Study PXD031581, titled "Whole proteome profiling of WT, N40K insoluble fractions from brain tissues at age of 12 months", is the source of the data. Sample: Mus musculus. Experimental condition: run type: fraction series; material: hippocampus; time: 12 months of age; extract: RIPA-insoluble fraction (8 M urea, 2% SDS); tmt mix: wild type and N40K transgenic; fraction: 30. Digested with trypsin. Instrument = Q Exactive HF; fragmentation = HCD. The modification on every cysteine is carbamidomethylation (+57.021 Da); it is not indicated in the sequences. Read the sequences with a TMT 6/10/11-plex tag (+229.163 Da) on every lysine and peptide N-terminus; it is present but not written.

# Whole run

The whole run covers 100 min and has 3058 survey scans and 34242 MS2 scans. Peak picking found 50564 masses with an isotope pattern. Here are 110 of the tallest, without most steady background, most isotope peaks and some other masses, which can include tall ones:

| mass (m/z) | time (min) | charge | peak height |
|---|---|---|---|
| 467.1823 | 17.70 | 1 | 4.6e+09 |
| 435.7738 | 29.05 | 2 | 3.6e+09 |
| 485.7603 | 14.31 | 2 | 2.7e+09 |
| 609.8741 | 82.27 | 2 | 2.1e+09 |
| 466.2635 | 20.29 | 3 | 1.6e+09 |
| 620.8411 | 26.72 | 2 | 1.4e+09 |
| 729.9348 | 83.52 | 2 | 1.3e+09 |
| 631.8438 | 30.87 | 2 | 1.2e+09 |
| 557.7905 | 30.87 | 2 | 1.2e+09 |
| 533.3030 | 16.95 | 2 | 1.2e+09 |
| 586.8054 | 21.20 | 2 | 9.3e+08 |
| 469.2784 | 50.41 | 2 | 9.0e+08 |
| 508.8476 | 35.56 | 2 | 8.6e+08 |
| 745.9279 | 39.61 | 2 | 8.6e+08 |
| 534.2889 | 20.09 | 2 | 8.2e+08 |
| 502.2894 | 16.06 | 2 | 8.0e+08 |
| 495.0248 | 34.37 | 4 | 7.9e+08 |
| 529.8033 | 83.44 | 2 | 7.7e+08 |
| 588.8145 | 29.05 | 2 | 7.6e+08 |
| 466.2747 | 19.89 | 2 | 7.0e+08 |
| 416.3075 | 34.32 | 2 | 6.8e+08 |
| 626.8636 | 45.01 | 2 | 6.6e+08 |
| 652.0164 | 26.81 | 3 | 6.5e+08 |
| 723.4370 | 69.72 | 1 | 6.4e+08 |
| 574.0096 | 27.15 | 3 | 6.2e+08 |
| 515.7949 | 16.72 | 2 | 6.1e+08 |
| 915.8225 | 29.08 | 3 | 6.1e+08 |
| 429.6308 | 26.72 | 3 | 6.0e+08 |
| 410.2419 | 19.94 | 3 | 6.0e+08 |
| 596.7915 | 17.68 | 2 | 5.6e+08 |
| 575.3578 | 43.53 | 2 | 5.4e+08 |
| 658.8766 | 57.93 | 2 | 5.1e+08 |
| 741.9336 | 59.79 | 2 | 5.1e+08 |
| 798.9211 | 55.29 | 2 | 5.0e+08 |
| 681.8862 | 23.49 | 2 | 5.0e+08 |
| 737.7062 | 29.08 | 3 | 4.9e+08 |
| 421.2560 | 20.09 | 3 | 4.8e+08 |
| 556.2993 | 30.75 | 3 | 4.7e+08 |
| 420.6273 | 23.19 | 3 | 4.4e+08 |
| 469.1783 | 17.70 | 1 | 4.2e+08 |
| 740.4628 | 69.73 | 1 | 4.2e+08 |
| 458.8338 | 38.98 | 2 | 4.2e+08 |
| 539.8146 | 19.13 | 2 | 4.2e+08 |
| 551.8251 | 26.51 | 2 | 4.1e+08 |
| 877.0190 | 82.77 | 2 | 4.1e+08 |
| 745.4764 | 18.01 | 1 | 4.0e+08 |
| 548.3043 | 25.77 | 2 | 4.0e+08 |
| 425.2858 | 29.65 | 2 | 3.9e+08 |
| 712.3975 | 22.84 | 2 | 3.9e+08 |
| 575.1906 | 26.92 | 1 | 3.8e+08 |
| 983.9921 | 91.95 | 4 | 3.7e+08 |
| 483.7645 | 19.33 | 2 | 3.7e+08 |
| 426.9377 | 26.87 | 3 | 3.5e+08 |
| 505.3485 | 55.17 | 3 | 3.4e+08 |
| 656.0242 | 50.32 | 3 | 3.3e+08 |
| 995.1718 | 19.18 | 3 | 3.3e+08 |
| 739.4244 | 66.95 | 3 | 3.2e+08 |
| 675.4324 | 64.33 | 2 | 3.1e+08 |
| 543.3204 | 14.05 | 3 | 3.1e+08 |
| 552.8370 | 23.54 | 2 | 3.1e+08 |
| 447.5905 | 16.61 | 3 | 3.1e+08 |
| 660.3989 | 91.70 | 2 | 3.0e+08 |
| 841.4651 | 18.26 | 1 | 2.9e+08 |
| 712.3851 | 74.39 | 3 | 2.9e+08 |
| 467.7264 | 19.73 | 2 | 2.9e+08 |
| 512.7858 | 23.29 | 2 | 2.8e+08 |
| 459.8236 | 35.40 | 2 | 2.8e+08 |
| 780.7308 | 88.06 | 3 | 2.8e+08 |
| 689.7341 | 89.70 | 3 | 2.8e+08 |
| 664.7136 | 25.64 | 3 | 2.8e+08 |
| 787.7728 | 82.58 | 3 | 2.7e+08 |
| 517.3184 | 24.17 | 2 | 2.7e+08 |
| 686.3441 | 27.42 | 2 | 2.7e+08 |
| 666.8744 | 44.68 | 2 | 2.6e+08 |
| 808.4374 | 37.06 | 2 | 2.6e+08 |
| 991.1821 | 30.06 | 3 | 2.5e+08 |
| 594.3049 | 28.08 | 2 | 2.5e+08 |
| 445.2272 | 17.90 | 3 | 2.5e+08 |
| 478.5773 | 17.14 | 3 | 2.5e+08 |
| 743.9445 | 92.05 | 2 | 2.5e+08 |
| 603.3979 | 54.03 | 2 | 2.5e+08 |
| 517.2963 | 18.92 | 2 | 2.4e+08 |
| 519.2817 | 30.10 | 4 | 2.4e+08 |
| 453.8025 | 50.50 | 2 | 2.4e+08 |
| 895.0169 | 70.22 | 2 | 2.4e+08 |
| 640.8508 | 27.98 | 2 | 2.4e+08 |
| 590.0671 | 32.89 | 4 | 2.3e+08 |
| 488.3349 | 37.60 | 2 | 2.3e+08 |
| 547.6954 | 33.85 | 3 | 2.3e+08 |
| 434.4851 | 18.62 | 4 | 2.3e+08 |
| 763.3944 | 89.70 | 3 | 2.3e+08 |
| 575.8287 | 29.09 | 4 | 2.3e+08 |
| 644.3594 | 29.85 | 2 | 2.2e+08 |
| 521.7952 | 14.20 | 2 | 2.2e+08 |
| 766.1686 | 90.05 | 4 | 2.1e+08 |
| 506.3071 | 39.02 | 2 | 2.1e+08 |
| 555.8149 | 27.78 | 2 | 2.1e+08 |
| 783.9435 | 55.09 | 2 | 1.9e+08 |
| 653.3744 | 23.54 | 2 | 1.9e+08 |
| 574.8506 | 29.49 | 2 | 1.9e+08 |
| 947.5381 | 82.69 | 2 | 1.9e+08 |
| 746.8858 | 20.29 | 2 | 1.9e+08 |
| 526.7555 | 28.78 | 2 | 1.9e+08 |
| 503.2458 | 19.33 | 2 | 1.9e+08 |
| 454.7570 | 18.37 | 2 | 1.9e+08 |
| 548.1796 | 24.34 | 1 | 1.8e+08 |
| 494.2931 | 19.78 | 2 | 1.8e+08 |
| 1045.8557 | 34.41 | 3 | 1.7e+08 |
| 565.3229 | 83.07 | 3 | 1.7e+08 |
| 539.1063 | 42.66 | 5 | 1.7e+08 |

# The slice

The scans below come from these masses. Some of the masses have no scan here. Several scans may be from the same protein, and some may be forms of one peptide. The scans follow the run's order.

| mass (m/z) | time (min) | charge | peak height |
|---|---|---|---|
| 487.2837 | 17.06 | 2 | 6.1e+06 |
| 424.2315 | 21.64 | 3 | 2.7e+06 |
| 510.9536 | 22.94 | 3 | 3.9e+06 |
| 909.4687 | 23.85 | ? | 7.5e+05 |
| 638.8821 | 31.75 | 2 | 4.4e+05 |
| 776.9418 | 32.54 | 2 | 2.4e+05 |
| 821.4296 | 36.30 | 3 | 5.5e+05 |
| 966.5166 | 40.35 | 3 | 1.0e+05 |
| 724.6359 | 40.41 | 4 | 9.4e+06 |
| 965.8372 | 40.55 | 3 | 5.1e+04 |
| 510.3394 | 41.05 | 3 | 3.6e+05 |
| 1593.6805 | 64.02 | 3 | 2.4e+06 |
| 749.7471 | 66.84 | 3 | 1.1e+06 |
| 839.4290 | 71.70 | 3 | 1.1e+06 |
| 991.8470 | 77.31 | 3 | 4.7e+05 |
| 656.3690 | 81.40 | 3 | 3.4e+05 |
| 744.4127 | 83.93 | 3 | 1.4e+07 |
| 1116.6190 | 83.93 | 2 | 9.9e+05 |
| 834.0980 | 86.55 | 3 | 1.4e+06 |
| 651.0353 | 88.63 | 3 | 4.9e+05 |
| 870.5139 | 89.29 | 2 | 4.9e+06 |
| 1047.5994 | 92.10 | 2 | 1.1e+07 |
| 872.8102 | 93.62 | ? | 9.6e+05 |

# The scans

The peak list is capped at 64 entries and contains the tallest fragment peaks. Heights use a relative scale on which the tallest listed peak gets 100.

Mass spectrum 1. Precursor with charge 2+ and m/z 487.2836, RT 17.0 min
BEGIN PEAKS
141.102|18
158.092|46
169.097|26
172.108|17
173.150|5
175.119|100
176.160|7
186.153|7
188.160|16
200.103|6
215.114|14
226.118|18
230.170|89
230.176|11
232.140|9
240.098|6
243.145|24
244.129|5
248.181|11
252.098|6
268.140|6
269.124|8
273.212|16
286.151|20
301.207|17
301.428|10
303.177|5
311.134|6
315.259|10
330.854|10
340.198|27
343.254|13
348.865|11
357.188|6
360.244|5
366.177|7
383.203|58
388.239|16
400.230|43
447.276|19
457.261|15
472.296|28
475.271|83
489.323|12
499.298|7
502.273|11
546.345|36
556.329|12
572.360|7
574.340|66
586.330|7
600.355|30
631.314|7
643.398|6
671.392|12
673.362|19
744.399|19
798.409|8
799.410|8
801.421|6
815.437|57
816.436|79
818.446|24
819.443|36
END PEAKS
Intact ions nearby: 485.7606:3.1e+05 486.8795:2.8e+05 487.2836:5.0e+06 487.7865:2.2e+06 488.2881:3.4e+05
Peptide candidates:
* ASSVPAGR (99%)
Ions assigned: 175.119 y(1), 230.170 cleaved tag, 475.271 b(3), 574.340 b(4), 383.203 y(4)-NH3, 158.092 y(1)-NH3, 400.230 y(4), 546.345 a(4), 169.097 internal-PA, 286.151 y(3)-NH3, 673.362 y(7), 447.276 a(3), 141.102 internal-PA-CO, 226.118 internal-PAG, 301.207 b(1), 273.212 a(1), 388.239 b(2), 457.261 b(3)-H2O, 215.114 y(2)-NH3, 671.392 b(5), 556.329 b(4)-H2O, 232.140 y(2), 499.298 y(5), 586.330 y(6), 643.398 a(5), 303.177 y(3), 360.244 a(2)

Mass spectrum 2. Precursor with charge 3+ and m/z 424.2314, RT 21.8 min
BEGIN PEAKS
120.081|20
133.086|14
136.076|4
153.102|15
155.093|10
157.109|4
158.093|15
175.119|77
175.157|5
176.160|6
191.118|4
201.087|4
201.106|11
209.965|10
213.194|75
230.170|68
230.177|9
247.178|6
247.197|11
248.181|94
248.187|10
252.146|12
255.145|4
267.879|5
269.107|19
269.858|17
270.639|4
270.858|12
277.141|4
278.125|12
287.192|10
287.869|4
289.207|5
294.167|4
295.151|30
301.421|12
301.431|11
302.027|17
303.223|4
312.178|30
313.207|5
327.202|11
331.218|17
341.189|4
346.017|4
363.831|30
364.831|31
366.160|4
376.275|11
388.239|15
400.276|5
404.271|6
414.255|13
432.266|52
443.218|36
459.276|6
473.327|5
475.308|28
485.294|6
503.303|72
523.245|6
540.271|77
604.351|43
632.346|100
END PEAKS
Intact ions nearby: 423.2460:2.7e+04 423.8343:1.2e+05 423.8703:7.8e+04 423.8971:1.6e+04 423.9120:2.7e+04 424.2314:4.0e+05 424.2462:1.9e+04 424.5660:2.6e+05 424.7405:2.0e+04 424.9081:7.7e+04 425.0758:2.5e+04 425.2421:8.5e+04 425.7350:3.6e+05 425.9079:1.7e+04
Peptide candidates:
* TTAEVPMHR (99%)
Ions assigned: 632.346 b(4), 175.119 y(1), 540.271 y(4), 503.303 b(3), 230.170 cleaved tag, 432.266 b(2), 604.351 a(4), 443.218 y(3), 295.151 y(2)-NH3, 312.178 y(2), 475.308 a(3), 269.107 internal-MH, 331.218 b(1), 158.093 y(1)-NH3, 414.255 b(2)-H2O, 485.294 b(3)-H2O, 404.271 a(2), 523.245 y(4)-NH3, 270.639 y(4)^2+, 201.087 internal-AE, 294.167 y(2)-H2O, 157.109 y(1)-H2O, 303.223 a(1), 366.160 internal-PMH

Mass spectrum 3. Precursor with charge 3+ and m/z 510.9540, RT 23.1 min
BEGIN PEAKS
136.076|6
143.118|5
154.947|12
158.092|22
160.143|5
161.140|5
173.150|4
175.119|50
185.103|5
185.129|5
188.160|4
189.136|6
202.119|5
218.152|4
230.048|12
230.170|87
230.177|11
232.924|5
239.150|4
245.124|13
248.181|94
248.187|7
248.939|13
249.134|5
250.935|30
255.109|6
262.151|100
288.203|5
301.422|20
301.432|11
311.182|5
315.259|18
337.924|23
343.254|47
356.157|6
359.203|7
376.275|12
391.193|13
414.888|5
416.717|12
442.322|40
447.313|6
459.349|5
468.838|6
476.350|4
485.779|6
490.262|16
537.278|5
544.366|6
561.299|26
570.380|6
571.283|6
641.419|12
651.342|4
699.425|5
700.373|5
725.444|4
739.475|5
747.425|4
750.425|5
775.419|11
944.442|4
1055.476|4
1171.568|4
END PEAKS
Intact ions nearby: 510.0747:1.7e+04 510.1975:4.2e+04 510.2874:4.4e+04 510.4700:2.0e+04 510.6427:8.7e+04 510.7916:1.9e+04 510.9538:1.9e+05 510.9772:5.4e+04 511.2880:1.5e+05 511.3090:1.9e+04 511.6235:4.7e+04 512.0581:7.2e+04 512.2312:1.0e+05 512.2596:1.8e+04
Peptide candidates:
* IVQEDRAVESR (99%)
Ions assigned: 262.151 y(2), 230.170 cleaved tag, 175.119 y(1), 343.254 b(1), 442.322 b(2), 561.299 y(5), 158.092 y(1)-NH3, 315.259 a(1), 490.262 y(4), 245.124 y(2)-NH3, 391.193 y(3), 416.717 y(7)^2+, 359.203 y(6)^2+, 570.380 b(3), 485.779 b(6)^2+, 699.425 b(4), 700.373 y(6)-NH3, 944.442 y(8)-NH3, 1171.568 y(10)-NH3

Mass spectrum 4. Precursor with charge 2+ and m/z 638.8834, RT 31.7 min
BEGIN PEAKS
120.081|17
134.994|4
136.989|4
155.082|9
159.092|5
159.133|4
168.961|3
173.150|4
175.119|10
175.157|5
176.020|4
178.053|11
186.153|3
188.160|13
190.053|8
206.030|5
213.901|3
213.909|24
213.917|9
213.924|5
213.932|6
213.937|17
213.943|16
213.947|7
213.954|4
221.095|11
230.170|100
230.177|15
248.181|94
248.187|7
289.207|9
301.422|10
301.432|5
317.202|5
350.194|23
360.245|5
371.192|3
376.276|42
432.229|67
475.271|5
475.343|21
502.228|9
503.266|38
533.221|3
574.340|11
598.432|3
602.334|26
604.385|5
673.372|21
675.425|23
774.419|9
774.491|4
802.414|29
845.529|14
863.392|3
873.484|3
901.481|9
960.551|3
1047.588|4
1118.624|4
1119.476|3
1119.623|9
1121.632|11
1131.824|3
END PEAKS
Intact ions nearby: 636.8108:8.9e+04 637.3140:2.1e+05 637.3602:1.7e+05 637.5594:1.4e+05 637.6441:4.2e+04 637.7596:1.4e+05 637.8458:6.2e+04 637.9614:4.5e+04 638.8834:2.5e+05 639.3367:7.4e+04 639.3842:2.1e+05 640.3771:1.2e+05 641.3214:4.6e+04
Peptide candidates:
* SDAVAEVK (99%)
Ions assigned: 230.170 cleaved tag, 432.229 b(2), 376.276 y(1), 503.266 b(3), 802.414 b(6), 602.334 b(4), 675.425 y(4), 475.343 y(2), 673.372 b(5), 845.529 y(6), 574.340 a(4), 901.481 b(7), 289.207 a(1), 774.419 a(6), 604.385 y(3), 317.202 b(1), 475.271 a(3), 774.491 y(5), 960.551 y(7), 873.484 a(7), 371.192 internal-AVAE

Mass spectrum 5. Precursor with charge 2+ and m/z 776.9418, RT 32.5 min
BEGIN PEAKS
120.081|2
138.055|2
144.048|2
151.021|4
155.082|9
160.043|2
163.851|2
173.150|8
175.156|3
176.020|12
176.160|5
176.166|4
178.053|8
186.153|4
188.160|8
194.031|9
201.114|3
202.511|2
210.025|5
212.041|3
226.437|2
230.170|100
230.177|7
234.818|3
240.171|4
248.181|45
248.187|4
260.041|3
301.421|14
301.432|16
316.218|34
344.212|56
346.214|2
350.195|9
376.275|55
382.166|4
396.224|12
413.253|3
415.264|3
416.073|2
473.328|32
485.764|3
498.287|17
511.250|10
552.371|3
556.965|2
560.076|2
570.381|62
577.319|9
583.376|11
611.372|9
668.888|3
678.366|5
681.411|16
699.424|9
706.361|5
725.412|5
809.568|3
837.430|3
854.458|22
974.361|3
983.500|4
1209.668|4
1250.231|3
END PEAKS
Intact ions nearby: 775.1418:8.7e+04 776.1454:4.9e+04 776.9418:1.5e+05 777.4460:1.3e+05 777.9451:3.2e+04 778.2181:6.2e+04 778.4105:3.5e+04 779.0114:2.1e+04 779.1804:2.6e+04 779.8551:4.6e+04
Peptide candidates:
* NPGIQDEPPK (99%)
Ions assigned: 230.170 cleaved tag, 570.381 y(3), 344.212 b(1), 376.275 y(1), 316.218 a(1), 473.328 y(2), 854.458 b(6), 498.287 b(3), 681.411 y(4)-H2O, 396.224 internal-PGIQ, 583.376 a(4), 511.250 internal-PGIQD, 699.424 y(4), 155.082 internal-PG, 611.372 b(4), 1209.668 y(9), 983.500 b(7), 552.371 y(3)-H2O, 837.430 b(6)-NH3

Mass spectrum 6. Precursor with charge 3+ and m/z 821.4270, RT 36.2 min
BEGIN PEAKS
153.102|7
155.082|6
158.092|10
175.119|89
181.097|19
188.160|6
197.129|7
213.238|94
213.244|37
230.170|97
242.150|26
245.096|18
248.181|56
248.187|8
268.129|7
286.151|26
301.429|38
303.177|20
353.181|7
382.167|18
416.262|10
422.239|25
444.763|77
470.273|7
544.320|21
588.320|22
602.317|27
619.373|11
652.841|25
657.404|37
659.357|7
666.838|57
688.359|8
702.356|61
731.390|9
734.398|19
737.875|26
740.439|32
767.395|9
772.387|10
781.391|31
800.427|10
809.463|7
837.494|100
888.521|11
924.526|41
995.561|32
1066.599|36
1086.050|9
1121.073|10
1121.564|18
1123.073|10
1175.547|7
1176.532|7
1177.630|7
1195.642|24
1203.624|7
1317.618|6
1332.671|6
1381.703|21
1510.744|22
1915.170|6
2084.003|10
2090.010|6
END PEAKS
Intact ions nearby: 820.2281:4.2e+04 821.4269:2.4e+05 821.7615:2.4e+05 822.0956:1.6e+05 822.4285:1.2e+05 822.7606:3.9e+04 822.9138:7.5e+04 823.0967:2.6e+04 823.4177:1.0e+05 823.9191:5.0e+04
Peptide candidates:
* GKEDEGEEAASPM[Oxidation]LQIQR (99%)
Ions assigned: 837.494 y(7)-CH4SO, 230.170 cleaved tag, 175.119 y(1), 444.763 b(4)^2+, 702.356 b(9)^2+, 666.838 b(8)^2+, 924.526 y(8)-CH4SO, 657.404 y(5), 1066.599 y(10)-CH4SO, 740.439 y(6)-CH4SO, 995.561 y(9)-CH4SO, 781.391 b(11)^2+, 602.317 b(7)^2+, 737.875 b(10)^2+, 286.151 y(2)-NH3, 1195.642 y(11)-CH4SO, 1510.744 y(14)-CH4SO, 1381.703 y(13)-CH4SO, 544.320 y(4), 303.177 y(2), 888.521 b(4), 772.387 b(11)-H2O^2+, 158.092 y(1)-NH3, 416.262 y(3), 1203.624 b(7), 1332.671 b(8)

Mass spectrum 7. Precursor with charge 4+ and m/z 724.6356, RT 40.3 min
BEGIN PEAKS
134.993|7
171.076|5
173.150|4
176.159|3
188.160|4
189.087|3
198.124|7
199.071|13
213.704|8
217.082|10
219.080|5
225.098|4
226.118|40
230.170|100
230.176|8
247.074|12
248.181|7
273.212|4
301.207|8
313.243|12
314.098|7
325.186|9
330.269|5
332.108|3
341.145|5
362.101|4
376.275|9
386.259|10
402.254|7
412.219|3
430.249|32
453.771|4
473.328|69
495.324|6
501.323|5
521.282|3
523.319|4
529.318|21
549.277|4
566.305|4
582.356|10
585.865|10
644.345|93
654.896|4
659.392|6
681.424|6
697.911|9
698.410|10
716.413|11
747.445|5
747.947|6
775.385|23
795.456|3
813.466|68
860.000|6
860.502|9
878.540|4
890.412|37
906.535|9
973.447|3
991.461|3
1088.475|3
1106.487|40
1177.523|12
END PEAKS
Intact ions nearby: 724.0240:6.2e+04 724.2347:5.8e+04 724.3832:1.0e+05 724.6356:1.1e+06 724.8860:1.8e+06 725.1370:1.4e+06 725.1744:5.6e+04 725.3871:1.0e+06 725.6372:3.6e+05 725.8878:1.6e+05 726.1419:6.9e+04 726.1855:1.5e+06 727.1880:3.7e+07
Peptide candidates:
* AEVDMDTDAPQVSHKPGGEPK (99%)
Ions assigned: 230.170 cleaved tag, 644.345 b(4), 473.328 y(2), 813.466 y(6), 226.118 internal-PQ, 1106.487 b(8), 890.412 b(6), 430.249 b(2), 775.385 b(5), 529.318 b(3), 199.071 internal-DT-H2O, 247.074 internal-DM, 1177.523 b(9), 716.413 y(5), 217.082 internal-DT, 585.865 y(7)^2+, 698.410 y(9)^2+ M+1, 582.356 internal-SHK, 860.502 y(12)^2+ M+1, 697.911 y(9)^2+, 325.186 internal-PQV, 376.275 y(1), 906.535 internal-PQVSHK, 301.207 b(1), 198.124 internal-PQ-CO, 314.098 internal-DTD-H2O, 402.254 a(2), 860.000 y(12)^2+, 659.392 y(4), 495.324 internal-HK, 681.424 internal-VSHK, 747.947 y(10)^2+ M+1, 219.080 internal-DM-CO, 747.445 y(10)^2+, 341.145 internal-PGGE, 501.323 a(3), 362.101 internal-DMD, 225.098 internal-SH, 273.212 a(1), 549.277 internal-PQVSH, 1088.475 b(8)-H2O, 412.219 internal-PQVS, 332.108 internal-DTD, 795.456 y(6)-H2O, 991.461 b(7), 973.447 b(7)-H2O, 189.087 internal-DT-CO

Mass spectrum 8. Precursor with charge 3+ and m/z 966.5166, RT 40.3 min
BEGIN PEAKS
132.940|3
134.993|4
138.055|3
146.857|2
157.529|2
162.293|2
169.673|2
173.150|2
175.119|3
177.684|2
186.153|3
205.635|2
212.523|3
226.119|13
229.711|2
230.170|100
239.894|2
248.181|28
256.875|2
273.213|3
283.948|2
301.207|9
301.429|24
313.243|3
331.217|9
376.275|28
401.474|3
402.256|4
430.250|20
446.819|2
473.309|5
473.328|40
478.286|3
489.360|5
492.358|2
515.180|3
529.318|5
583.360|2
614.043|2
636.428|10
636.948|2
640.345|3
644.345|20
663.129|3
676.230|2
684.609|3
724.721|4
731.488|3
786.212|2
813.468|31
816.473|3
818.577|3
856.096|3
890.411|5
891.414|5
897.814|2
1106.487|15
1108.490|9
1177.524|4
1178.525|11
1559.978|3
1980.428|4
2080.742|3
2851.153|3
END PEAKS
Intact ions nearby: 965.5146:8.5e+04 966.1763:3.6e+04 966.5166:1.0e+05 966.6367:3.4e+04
Peptide candidates:
* AEVDMDTDAPQVSHKPGGEPK picked at isotope +2 (98%)
Ions assigned: 230.170 cleaved tag, 473.328 y(2), 813.468 y(6), 376.275 y(1), 644.345 b(4), 430.250 b(2), 1106.487 b(8), 1178.525 b(9) M+1, 301.207 b(1), 891.414 b(6) M+1, 890.411 b(6), 529.318 b(3), 402.256 a(2), 1177.524 b(9), 273.213 a(1)

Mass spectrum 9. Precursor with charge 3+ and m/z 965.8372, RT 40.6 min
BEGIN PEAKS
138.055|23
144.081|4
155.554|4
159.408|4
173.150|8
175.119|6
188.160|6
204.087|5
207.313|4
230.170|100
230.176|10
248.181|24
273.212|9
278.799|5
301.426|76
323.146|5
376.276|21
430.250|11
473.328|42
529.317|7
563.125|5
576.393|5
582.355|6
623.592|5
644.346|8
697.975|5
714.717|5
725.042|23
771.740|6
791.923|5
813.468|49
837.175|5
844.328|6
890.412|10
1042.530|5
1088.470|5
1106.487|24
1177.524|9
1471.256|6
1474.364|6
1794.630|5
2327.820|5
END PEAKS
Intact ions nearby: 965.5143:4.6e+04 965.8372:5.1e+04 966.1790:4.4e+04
Same neutral mass as scan 7, at another charge and at about the same time. Shared peaks include scan 7's b(3), b(4), b(6), b(8), b(9), y(1), y(2) and y(6).
Peptide candidates:
* AEVDMDTDAPQVSHKPGGEPK (90%)
Ions assigned: 230.170 cleaved tag, 813.468 y(6), 473.328 y(2), 1106.487 b(8), 376.276 y(1), 430.250 b(2), 890.412 b(6), 1177.524 b(9), 273.212 a(1), 644.346 b(4), 529.317 b(3), 582.355 internal-SHK, 1088.470 b(8)-H2O

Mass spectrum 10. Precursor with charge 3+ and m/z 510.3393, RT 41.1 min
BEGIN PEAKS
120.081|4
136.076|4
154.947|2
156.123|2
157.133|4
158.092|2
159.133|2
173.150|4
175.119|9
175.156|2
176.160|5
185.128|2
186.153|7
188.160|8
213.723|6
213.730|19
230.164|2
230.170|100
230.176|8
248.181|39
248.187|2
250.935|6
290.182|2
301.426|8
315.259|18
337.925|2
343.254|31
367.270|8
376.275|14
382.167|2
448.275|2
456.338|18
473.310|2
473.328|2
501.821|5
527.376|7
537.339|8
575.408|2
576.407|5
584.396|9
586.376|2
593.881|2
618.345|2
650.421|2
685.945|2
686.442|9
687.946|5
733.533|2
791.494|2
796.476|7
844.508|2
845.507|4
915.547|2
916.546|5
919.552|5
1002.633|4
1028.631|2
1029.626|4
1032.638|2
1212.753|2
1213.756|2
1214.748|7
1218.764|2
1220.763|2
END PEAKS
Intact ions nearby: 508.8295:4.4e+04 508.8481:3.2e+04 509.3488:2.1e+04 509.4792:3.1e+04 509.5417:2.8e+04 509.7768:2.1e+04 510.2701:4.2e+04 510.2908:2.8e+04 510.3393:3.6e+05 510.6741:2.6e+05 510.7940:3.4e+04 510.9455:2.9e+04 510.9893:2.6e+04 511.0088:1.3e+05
Peptide candidates:
* LIAGPDKK (99%)
Ions assigned: 230.170 cleaved tag, 343.254 b(1), 456.338 b(2), 315.259 a(1), 376.275 y(1), 584.396 b(4), 367.270 y(2)^2+, 537.339 y(6)^2+, 527.376 b(3), 796.476 b(6), 501.821 y(5)^2+, 1002.633 y(5), 593.881 y(7)^2+, 733.533 y(2), 473.310 y(4)^2+

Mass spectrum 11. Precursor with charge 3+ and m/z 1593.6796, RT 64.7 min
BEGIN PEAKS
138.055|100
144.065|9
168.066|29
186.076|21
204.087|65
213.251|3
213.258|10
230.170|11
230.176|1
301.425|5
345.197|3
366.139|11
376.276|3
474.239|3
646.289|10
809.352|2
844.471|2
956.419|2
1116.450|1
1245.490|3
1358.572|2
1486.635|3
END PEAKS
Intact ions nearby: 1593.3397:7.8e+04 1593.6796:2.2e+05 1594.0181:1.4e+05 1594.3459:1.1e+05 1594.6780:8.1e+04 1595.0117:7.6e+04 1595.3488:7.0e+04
Peptide candidates: unassigned

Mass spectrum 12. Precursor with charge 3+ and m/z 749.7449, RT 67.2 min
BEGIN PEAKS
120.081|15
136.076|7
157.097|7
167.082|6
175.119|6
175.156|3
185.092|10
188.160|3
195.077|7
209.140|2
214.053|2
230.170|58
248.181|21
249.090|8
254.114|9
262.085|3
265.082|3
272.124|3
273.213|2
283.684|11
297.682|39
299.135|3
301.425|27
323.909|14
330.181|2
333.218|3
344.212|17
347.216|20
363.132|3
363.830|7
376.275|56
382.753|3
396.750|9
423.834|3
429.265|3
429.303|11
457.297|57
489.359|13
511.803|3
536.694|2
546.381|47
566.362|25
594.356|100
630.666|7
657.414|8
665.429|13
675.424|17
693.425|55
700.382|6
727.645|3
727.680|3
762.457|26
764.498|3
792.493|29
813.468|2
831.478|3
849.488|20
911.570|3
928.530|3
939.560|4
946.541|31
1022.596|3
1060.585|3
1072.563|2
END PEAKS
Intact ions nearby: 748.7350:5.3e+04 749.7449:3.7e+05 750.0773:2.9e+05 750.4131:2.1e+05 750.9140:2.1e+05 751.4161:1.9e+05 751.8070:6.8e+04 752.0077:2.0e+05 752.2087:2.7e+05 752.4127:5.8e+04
Peptide candidates:
* NLHVVFTM[Oxidation]NPSSEGLK (99%)
Ions assigned: 594.356 b(3), 230.170 cleaved tag, 457.297 b(2), 376.275 y(1), 693.425 b(4), 546.381 y(3), 297.682 b(3)^2+, 946.541 y(7), 792.493 b(5), 762.457 y(5), 566.362 a(3), 347.216 b(4)^2+, 849.488 y(6), 344.212 b(1), 675.424 y(4), 120.081 imm F, 665.429 a(4), 489.359 y(2), 429.303 a(2), 185.092 internal-PS, 254.114 internal-PSS-H2O, 396.750 b(5)^2+, 657.414 y(4)-H2O, 249.090 internal-TM[Oxidation], 157.097 internal-PS-CO, 167.082 internal-PS-H2O, 939.560 b(6), 262.085 internal-M[Oxidation]N, 911.570 a(6), 299.135 internal-NPS, 764.498 a(5), 511.803 b(7)-H2O^2+, 1060.585 y(8), 272.124 internal-PSS, 363.132 internal-TM[Oxidation]N, 1022.596 b(7)-H2O, 928.530 y(7)-H2O, 831.478 y(6)-H2O

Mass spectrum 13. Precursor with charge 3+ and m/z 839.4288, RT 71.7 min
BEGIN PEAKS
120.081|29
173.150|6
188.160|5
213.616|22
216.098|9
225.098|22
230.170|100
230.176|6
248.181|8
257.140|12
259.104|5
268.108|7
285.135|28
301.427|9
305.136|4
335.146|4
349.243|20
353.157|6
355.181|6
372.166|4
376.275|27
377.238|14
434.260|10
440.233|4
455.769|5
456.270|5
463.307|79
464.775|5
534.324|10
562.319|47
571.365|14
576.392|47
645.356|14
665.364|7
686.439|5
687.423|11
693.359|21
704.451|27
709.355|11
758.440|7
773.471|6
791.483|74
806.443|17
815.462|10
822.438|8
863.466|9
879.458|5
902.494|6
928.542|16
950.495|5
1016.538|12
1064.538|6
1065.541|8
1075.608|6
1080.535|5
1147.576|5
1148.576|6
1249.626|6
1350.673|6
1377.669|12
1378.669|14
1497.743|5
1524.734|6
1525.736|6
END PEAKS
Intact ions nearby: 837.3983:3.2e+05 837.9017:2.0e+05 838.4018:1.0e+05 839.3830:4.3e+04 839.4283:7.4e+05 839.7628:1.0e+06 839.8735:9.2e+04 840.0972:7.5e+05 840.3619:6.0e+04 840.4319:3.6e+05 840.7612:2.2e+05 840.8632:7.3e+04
Peptide candidates:
* FGQMLGSNM[Oxidation]TEFHSQISK (80%)
* FGQM[Oxidation]LGSNMTEFHSQISK (20%)
Ions assigned (best match): 230.170 cleaved tag, 463.307 y(2), 791.483 y(5), 562.319 b(3), 576.392 y(3), 120.081 imm F, 285.135 internal-FH, 376.275 y(1), 704.451 y(4), 225.098 internal-HS, 693.359 b(4), 349.243 a(1), 806.443 b(5), 928.542 y(6), 1378.669 b(11)-CH4SO M+1, 377.238 b(1), 257.140 internal-FH-CO, 1377.669 b(11)-CH4SO, 687.423 y(4)-NH3, 534.324 a(3), 434.260 b(2), 863.466 b(6), 216.098 internal-SQ, 1065.541 b(8) M+1, 665.364 a(4), 1525.736 b(12)-CH4SO M+1, 1075.608 y(7), 1064.538 b(8), 1148.576 b(9)-CH4SO M+1, 353.157 internal-HSQ, 773.471 y(5)-H2O, 1524.734 b(12)-CH4SO, 456.270 y(6)-H2O^2+ M+1, 686.439 y(4)-H2O, 455.769 y(6)-H2O^2+, 950.495 b(7), 464.775 y(6)^2+, 1147.576 b(9)-CH4SO, 259.104 internal-GSN, 335.146 internal-HSQ-H2O, 372.166 internal-FHS

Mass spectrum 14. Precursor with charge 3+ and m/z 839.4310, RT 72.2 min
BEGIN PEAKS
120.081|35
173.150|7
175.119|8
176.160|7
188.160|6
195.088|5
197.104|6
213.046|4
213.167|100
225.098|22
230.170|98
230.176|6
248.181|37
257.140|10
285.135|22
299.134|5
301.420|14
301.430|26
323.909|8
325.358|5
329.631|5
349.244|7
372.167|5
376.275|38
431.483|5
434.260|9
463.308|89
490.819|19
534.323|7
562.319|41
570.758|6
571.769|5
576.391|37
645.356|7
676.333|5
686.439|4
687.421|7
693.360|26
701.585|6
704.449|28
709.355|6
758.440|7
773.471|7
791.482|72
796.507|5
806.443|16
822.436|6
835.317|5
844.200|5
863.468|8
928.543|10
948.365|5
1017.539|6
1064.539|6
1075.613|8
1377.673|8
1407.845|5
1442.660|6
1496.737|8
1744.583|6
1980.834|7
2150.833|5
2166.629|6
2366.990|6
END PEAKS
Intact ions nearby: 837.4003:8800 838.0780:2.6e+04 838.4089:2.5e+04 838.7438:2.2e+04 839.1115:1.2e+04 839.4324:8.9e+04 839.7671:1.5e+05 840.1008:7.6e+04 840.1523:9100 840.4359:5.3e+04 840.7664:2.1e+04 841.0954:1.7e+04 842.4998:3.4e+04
Peptide candidates:
* FGQMLGSNM[Oxidation]TEFHSQISK (99%)
Ions assigned: 230.170 cleaved tag, 463.308 y(2), 791.482 y(5), 562.319 b(3), 376.275 y(1), 576.391 y(3), 120.081 imm F, 704.449 y(4), 693.360 b(4), 225.098 internal-HS, 285.135 internal-FH, 806.443 b(5), 257.140 internal-FH-CO, 928.543 y(6), 434.260 b(2), 1075.613 y(7), 863.468 b(6), 1377.673 b(11)-CH4SO, 534.323 a(3), 349.244 a(1), 687.421 y(4)-NH3, 773.471 y(5)-H2O, 1064.539 b(8), 197.104 internal-HS-CO, 372.167 internal-FHS, 676.333 b(4)-NH3, 686.439 y(4)-H2O

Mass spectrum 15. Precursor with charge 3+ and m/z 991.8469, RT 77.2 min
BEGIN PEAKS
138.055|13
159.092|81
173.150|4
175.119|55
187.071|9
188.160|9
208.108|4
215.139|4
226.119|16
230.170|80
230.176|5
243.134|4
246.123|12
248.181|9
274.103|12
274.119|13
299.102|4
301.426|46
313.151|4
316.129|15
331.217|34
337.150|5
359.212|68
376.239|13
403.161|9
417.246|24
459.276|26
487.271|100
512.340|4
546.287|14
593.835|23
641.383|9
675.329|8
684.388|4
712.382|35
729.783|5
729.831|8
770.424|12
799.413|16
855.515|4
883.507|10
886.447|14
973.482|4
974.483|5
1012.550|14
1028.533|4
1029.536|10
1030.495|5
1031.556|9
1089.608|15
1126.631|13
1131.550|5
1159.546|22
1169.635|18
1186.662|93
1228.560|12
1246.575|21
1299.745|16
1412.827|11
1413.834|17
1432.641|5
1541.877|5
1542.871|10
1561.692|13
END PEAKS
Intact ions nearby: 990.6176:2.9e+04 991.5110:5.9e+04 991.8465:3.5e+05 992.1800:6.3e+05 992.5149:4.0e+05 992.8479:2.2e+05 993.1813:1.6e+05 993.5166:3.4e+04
Peptide candidates:
* EQPQSSSGESWELLPGKEELER (99%)
Ions assigned: 487.271 b(2), 1186.662 y(8), 159.092 imm W, 230.170 cleaved tag, 359.212 b(1), 175.119 y(1), 712.382 b(4), 331.217 a(1), 459.276 a(2), 417.246 y(3), 593.835 y(8)^2+, 1159.546 b(9), 1246.575 b(10), 1169.635 y(8)-NH3, 1413.834 y(10) M+1, 1299.745 y(9), 226.119 internal-QP, 799.413 b(5), 1089.608 y(7), 316.129 internal-WE, 546.287 y(4), 886.447 b(6), 1561.692 b(12), 274.119 internal-SW, 1228.560 b(10)-H2O, 770.424 internal-PGKEE, 274.103 internal-SGE, 246.123 internal-SW-CO, 1412.827 y(10), 883.507 internal-PGKEEL, 403.161 internal-ESW, 187.071 internal-GE, 641.383 internal-PGKE, 675.329 y(5), 1131.550 a(9), 1030.495 b(8), 1432.641 b(11), 1541.877 y(11), 974.483 b(7) M+1, 973.482 b(7), 243.134 internal-EL, 313.151 internal-PQS, 215.139 internal-EL-CO, 512.340 internal-PGK, 684.388 a(4)

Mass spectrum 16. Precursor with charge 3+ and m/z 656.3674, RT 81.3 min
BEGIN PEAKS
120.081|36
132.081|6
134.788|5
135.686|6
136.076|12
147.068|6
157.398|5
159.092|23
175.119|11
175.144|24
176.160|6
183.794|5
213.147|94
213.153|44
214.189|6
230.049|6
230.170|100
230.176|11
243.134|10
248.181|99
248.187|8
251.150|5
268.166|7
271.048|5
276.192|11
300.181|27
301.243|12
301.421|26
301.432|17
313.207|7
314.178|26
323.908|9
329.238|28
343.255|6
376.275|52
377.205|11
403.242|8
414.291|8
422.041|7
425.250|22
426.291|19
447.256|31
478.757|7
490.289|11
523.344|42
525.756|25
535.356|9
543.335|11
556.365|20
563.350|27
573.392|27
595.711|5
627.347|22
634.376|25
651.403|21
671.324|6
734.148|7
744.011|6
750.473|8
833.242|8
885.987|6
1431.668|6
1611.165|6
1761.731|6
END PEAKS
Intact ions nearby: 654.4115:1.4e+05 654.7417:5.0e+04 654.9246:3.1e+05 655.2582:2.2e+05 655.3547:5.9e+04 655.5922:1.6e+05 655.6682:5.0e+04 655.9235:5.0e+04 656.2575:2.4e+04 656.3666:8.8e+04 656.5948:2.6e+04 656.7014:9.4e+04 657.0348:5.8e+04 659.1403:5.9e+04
Peptide candidates:
* M[Oxidation]IHLESNFVQFK (99%)
Ions assigned: 230.170 cleaved tag, 376.275 y(1), 523.344 y(2), 120.081 imm F, 563.350 b(3)-CH4SO, 314.178 b(3)^2+, 634.376 y(3)-NH3, 627.347 b(3), 651.403 y(3), 426.291 b(2)-CH4SO, 490.289 b(2), 377.205 b(1), 750.473 y(4), 478.757 b(6)^2+

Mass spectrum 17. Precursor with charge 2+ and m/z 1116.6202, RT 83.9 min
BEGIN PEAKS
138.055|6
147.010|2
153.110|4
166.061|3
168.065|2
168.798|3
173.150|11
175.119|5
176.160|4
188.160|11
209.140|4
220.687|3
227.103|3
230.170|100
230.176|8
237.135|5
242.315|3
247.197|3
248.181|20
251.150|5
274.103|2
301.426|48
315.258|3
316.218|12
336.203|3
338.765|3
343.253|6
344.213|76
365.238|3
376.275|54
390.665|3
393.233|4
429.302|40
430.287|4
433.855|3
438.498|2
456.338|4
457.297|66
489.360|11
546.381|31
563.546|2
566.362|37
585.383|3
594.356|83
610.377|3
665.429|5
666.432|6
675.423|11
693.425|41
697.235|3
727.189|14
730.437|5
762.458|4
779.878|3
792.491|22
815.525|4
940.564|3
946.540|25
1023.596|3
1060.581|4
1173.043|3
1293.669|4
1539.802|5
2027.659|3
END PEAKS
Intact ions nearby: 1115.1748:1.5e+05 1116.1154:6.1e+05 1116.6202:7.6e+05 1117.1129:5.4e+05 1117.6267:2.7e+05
Peptide candidates:
* NLHVVFTMNPSSEGLK picked at isotope +1 (99%)
Ions assigned: 230.170 cleaved tag, 594.356 b(3), 344.213 b(1), 457.297 b(2), 376.275 y(1), 693.425 b(4), 429.302 a(2), 566.362 a(3), 546.381 y(3), 946.540 y(7), 792.491 b(5), 316.218 a(1), 675.423 y(4), 489.360 y(2), 666.432 a(4) M+1, 665.429 a(4), 237.135 internal-HV, 251.150 internal-LH, 209.140 internal-HV-CO, 1060.581 y(8), 762.458 y(5), 336.203 internal-HVV, 274.103 internal-SEG

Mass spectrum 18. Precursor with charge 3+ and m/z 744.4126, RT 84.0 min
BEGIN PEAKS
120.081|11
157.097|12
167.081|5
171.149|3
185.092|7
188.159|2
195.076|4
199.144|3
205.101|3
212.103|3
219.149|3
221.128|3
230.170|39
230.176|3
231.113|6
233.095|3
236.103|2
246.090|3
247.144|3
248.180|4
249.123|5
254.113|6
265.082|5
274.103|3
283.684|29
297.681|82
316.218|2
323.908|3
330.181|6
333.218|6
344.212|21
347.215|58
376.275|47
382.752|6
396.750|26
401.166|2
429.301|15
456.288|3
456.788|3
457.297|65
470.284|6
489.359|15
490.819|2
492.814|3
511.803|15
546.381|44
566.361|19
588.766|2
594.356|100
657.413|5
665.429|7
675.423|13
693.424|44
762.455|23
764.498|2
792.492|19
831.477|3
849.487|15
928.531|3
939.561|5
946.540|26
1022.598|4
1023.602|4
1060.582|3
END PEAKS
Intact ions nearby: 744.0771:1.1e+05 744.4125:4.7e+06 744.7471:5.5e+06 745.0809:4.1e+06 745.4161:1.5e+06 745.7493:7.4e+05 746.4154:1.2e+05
Relative to scan 12, this peptide measures about 16.00 Da lighter. Shared peaks include scan 12's y(1), y(2), y(3), y(4), y(5), y(6), y(7) and y(8).
Peptide candidates:
* NLHVVFTMNPSSEGLK (99%)
Ions assigned: 594.356 b(3), 297.681 b(3)^2+, 457.297 b(2), 347.215 b(4)^2+, 376.275 y(1), 546.381 y(3), 693.424 b(4), 230.170 cleaved tag, 396.750 b(5)^2+, 946.540 y(7), 762.455 y(5), 344.212 b(1), 566.361 a(3), 792.492 b(5), 849.487 y(6), 429.301 a(2), 511.803 b(7)-H2O^2+, 489.359 y(2), 675.423 y(4), 157.097 internal-PS-CO, 120.081 imm F, 665.429 a(4), 185.092 internal-PS, 470.284 b(6)^2+, 231.113 internal-FT-H2O, 657.413 y(4)-H2O, 249.123 internal-FT, 167.081 internal-PS-H2O, 939.561 b(6), 1023.602 b(7)-H2O M+1, 1022.598 b(7)-H2O, 221.128 internal-FT-CO, 831.477 y(6)-H2O, 205.101 internal-TM-CO, 212.103 internal-NP, 171.149 internal-VV-CO, 1060.582 y(8), 219.149 internal-VF-CO, 246.090 internal-MN, 199.144 internal-VV, 247.144 internal-VF, 274.103 internal-SEG, 928.531 y(7)-H2O, 233.095 internal-TM, 401.166 internal-PSSE, 316.218 a(1), 764.498 a(5)

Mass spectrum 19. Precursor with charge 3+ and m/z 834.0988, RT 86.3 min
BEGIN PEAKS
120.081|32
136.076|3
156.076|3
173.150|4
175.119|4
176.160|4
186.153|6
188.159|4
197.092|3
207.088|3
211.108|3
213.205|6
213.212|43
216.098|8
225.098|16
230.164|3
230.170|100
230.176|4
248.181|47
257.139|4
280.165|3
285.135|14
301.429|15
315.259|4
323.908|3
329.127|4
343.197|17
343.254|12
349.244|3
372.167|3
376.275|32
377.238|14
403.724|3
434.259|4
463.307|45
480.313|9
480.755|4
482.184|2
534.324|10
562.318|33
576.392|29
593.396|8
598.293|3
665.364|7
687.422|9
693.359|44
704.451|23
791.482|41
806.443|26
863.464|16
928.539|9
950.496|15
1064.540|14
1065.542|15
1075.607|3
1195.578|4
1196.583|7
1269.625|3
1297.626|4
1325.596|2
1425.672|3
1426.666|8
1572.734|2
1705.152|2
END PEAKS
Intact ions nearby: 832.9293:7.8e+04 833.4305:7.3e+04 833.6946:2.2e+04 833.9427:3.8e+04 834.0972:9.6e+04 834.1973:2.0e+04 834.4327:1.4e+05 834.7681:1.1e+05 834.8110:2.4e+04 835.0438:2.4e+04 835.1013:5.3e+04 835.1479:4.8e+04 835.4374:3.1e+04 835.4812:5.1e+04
Compared with scan 14, the neutral mass is about 16.00 Da lighter. The peaks in common include scan 14's b(8), y(1), y(2), y(3), y(4), y(5), y(6) and y(7).
Peptide candidates:
* FGQMLGSNMTEFHSQISK (99%)
Ions assigned: 230.170 cleaved tag, 463.307 y(2), 693.359 b(4), 791.482 y(5), 562.318 b(3), 120.081 imm F, 376.275 y(1), 576.392 y(3), 806.443 b(5), 704.451 y(4), 225.098 internal-HS, 863.464 b(6), 950.496 b(7), 1065.542 b(8) M+1, 1064.540 b(8), 285.135 internal-FH, 377.238 b(1), 534.324 a(3), 687.422 y(4)-NH3, 928.539 y(6), 216.098 internal-SQ, 665.364 a(4), 1195.578 b(9), 257.139 internal-FH-CO, 434.259 b(2), 349.244 a(1), 207.088 internal-HS-H2O, 372.167 internal-FHS, 1425.672 b(11), 1075.607 y(7), 1572.734 b(12)

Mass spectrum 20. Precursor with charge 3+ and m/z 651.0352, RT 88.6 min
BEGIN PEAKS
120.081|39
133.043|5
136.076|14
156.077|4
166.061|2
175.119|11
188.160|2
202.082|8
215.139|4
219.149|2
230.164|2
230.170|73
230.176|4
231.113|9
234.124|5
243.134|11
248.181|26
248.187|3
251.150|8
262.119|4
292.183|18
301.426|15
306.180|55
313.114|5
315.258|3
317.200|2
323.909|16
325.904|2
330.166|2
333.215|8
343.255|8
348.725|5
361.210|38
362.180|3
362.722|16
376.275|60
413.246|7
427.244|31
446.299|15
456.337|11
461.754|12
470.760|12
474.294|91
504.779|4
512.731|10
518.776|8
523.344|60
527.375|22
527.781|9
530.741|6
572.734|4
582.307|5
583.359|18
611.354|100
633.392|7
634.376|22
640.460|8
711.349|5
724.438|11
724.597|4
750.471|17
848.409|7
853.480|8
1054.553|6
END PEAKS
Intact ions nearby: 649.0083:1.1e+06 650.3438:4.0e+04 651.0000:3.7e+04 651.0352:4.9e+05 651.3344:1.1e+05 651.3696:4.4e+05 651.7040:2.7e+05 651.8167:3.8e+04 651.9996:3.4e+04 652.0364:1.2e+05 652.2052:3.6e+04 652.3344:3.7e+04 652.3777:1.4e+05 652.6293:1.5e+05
Compared with scan 16, the neutral mass is about 16.00 Da lighter. Recurring here: that scan's y(1), y(2) and y(4). Shifted by that mass, divided by the ion's charge: that scan's b(1) to 361.210, b(2) to 474.294, b(3) to 611.354, b(3)^2+ to 306.180, b(6)^2+ to 470.760.
Peptide candidates:
* MIHLESNFVQFK (99%)
Ions assigned: 611.354 b(3), 474.294 b(2), 230.170 cleaved tag, 523.344 y(2), 376.275 y(1), 306.180 b(3)^2+, 120.081 imm F, 361.210 b(1), 427.244 b(5)^2+, 634.376 y(3)-NH3, 583.359 a(3), 750.471 y(4), 362.722 b(4)^2+, 446.299 a(2), 470.760 b(6)^2+, 461.754 b(6)-H2O^2+, 243.134 internal-LE, 724.438 b(4), 527.781 b(7)^2+, 251.150 internal-IH, 853.480 b(5), 333.215 a(1), 518.776 b(7)-H2O^2+, 202.082 internal-SN, 633.392 y(3)-H2O, 1054.553 b(7), 234.124 internal-NF-CO, 215.139 internal-LE-CO, 262.119 internal-NF, 330.166 internal-LES

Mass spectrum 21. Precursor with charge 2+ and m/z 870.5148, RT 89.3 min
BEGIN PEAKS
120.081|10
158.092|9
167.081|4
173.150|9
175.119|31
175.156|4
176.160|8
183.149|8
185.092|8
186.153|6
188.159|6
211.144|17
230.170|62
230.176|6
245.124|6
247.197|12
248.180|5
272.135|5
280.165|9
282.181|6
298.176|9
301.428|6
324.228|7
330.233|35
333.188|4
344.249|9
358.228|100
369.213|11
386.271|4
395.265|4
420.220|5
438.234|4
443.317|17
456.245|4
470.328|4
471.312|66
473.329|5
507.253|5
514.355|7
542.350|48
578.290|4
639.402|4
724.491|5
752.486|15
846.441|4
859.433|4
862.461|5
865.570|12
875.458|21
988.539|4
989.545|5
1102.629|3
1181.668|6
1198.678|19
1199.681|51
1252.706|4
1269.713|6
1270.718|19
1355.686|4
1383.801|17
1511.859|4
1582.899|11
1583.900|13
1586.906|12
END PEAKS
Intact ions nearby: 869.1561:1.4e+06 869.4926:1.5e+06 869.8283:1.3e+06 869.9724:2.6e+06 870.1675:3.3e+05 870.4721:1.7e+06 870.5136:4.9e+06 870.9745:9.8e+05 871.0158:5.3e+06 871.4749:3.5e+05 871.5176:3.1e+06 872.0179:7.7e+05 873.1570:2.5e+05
Peptide candidates:
* QLAPLLPSLASSASR (99%)
Ions assigned: 358.228 b(1), 471.312 b(2), 230.170 cleaved tag, 542.350 b(3), 330.233 a(1), 175.119 y(1), 875.458 y(9), 1198.678 y(12), 443.317 a(2), 211.144 internal-PL, 752.486 b(5), 865.570 b(6), 369.213 internal-PSLA, 298.176 internal-LPS, 158.092 y(1)-NH3, 280.165 internal-LPS-H2O, 185.092 internal-PS, 183.149 internal-PL-CO, 514.355 a(3), 324.228 internal-PLL, 1269.713 y(13), 282.181 internal-LAP, 245.124 y(2)-NH3, 724.491 a(5), 420.220 y(4), 507.253 y(5), 395.265 internal-LAPL, 578.290 y(6), 438.234 y(9)^2+, 333.188 y(3), 167.081 internal-PS-H2O, 456.245 internal-PSLAS, 988.539 y(10), 639.402 b(4)

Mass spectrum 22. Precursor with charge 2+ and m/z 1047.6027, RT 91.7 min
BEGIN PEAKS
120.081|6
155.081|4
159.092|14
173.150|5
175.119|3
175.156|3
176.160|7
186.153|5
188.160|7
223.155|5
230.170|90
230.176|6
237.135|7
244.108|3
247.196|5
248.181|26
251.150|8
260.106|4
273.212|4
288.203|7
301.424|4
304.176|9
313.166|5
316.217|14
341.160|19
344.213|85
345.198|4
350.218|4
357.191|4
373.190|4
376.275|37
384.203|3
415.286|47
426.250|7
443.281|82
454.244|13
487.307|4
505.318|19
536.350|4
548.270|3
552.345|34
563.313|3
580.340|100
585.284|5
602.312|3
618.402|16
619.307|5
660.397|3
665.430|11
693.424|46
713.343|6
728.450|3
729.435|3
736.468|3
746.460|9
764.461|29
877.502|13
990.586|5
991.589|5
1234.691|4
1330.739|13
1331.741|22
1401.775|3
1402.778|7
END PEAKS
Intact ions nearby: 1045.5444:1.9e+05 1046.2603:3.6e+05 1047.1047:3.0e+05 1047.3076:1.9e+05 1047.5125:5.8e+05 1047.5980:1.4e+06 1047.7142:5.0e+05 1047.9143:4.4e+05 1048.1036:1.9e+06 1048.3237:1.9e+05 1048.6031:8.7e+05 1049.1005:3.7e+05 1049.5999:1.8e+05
Peptide candidates:
* NVHLAPGWLMQLEK (99%)
Ions assigned: 580.340 b(3), 230.170 cleaved tag, 344.213 b(1), 443.281 b(2), 415.286 a(2), 693.424 b(4), 376.275 y(1), 552.345 a(3), 764.461 b(5), 341.160 internal-PGW, 505.318 y(2), 618.402 y(3), 159.092 imm W, 316.217 a(1), 877.502 y(5), 454.244 internal-PGWL, 1330.739 y(9), 665.430 a(4), 746.460 y(4), 251.150 internal-HL, 237.135 internal-VH, 713.343 internal-PGWLMQ, 991.589 y(6) M+1, 223.155 internal-HL-CO, 990.586 y(6), 585.284 internal-PGWLM, 350.218 internal-VHL, 155.081 internal-PG, 373.190 internal-LMQ, 487.307 y(2)-H2O, 357.191 internal-GWL, 260.106 internal-MQ, 244.108 internal-GW, 1401.775 y(10), 736.468 a(5), 563.313 b(3)-NH3, 729.435 y(4)-NH3, 728.450 y(4)-H2O

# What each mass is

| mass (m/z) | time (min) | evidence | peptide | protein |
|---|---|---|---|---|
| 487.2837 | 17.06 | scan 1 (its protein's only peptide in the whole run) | ASSVPAGR | Ddx54 (rests on one peptide) |
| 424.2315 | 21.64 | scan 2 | TTAEVPMHR | Pja1 |
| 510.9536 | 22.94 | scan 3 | IVQEDRAVESR | Dync1h1 |
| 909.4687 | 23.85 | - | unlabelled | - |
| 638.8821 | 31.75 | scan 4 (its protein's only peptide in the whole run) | SDAVAEVK | Gprasp3 (rests on one peptide) |
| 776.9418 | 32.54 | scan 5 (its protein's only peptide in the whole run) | NPGIQDEPPK | Nudt18 (rests on one peptide) |
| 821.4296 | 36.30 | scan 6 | GKEDEGEEAASPM[Oxidation]LQIQR | Dync1h1 |
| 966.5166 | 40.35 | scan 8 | AEVDMDTDAPQVSHKPGGEPK picked at isotope +2 | Dync1h1 |
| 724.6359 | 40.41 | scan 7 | AEVDMDTDAPQVSHKPGGEPK | Dync1h1 |
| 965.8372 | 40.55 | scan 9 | AEVDMDTDAPQVSHKPGGEPK | Dync1h1 |
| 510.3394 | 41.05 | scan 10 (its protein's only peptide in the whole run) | LIAGPDKK | Naprt (rests on one peptide) |
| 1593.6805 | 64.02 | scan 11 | unlabelled | - |
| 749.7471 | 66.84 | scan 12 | NLHVVFTM[Oxidation]NPSSEGLK | Dync1h1 |
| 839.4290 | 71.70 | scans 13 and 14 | FGQMLGSNM[Oxidation]TEFHSQISK | Dync1h1 |
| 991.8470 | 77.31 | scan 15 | EQPQSSSGESWELLPGKEELER | Pja1 |
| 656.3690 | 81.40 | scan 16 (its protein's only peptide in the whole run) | M[Oxidation]IHLESNFVQFK | Trappc10 (rests on one peptide) |
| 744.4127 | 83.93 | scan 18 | NLHVVFTMNPSSEGLK | Dync1h1 |
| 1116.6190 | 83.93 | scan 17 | NLHVVFTMNPSSEGLK picked at isotope +1 | Dync1h1 |
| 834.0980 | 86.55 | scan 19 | FGQMLGSNMTEFHSQISK | Dync1h1 |
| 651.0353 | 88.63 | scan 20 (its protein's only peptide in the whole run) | MIHLESNFVQFK | Trappc10 (rests on one peptide) |
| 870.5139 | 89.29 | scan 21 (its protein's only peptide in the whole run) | QLAPLLPSLASSASR | Hnrnpdl (rests on one peptide) |
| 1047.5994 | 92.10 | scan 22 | NVHLAPGWLMQLEK | Dync1h1 |
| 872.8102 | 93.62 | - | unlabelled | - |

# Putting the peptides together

- Scans 2 and 15: 2 peptides of E3 ubiquitin-protein ligase Praja-1 (Pja1, O55176). These scans cover residues 13-21 and 335-356 of its 578 residues.
- Scans 3, 6, 7, 8, 9, 12, 13, 14, 17, 18, 19 and 22: 6 peptides of Cytoplasmic dynein 1 heavy chain 1 (Dync1h1, Q9JHU4). These scans cover residues 932-952, 1129-1146, 1241-1251, 2398-2415, 3059-3074 and 4096-4109 of its 4644 residues.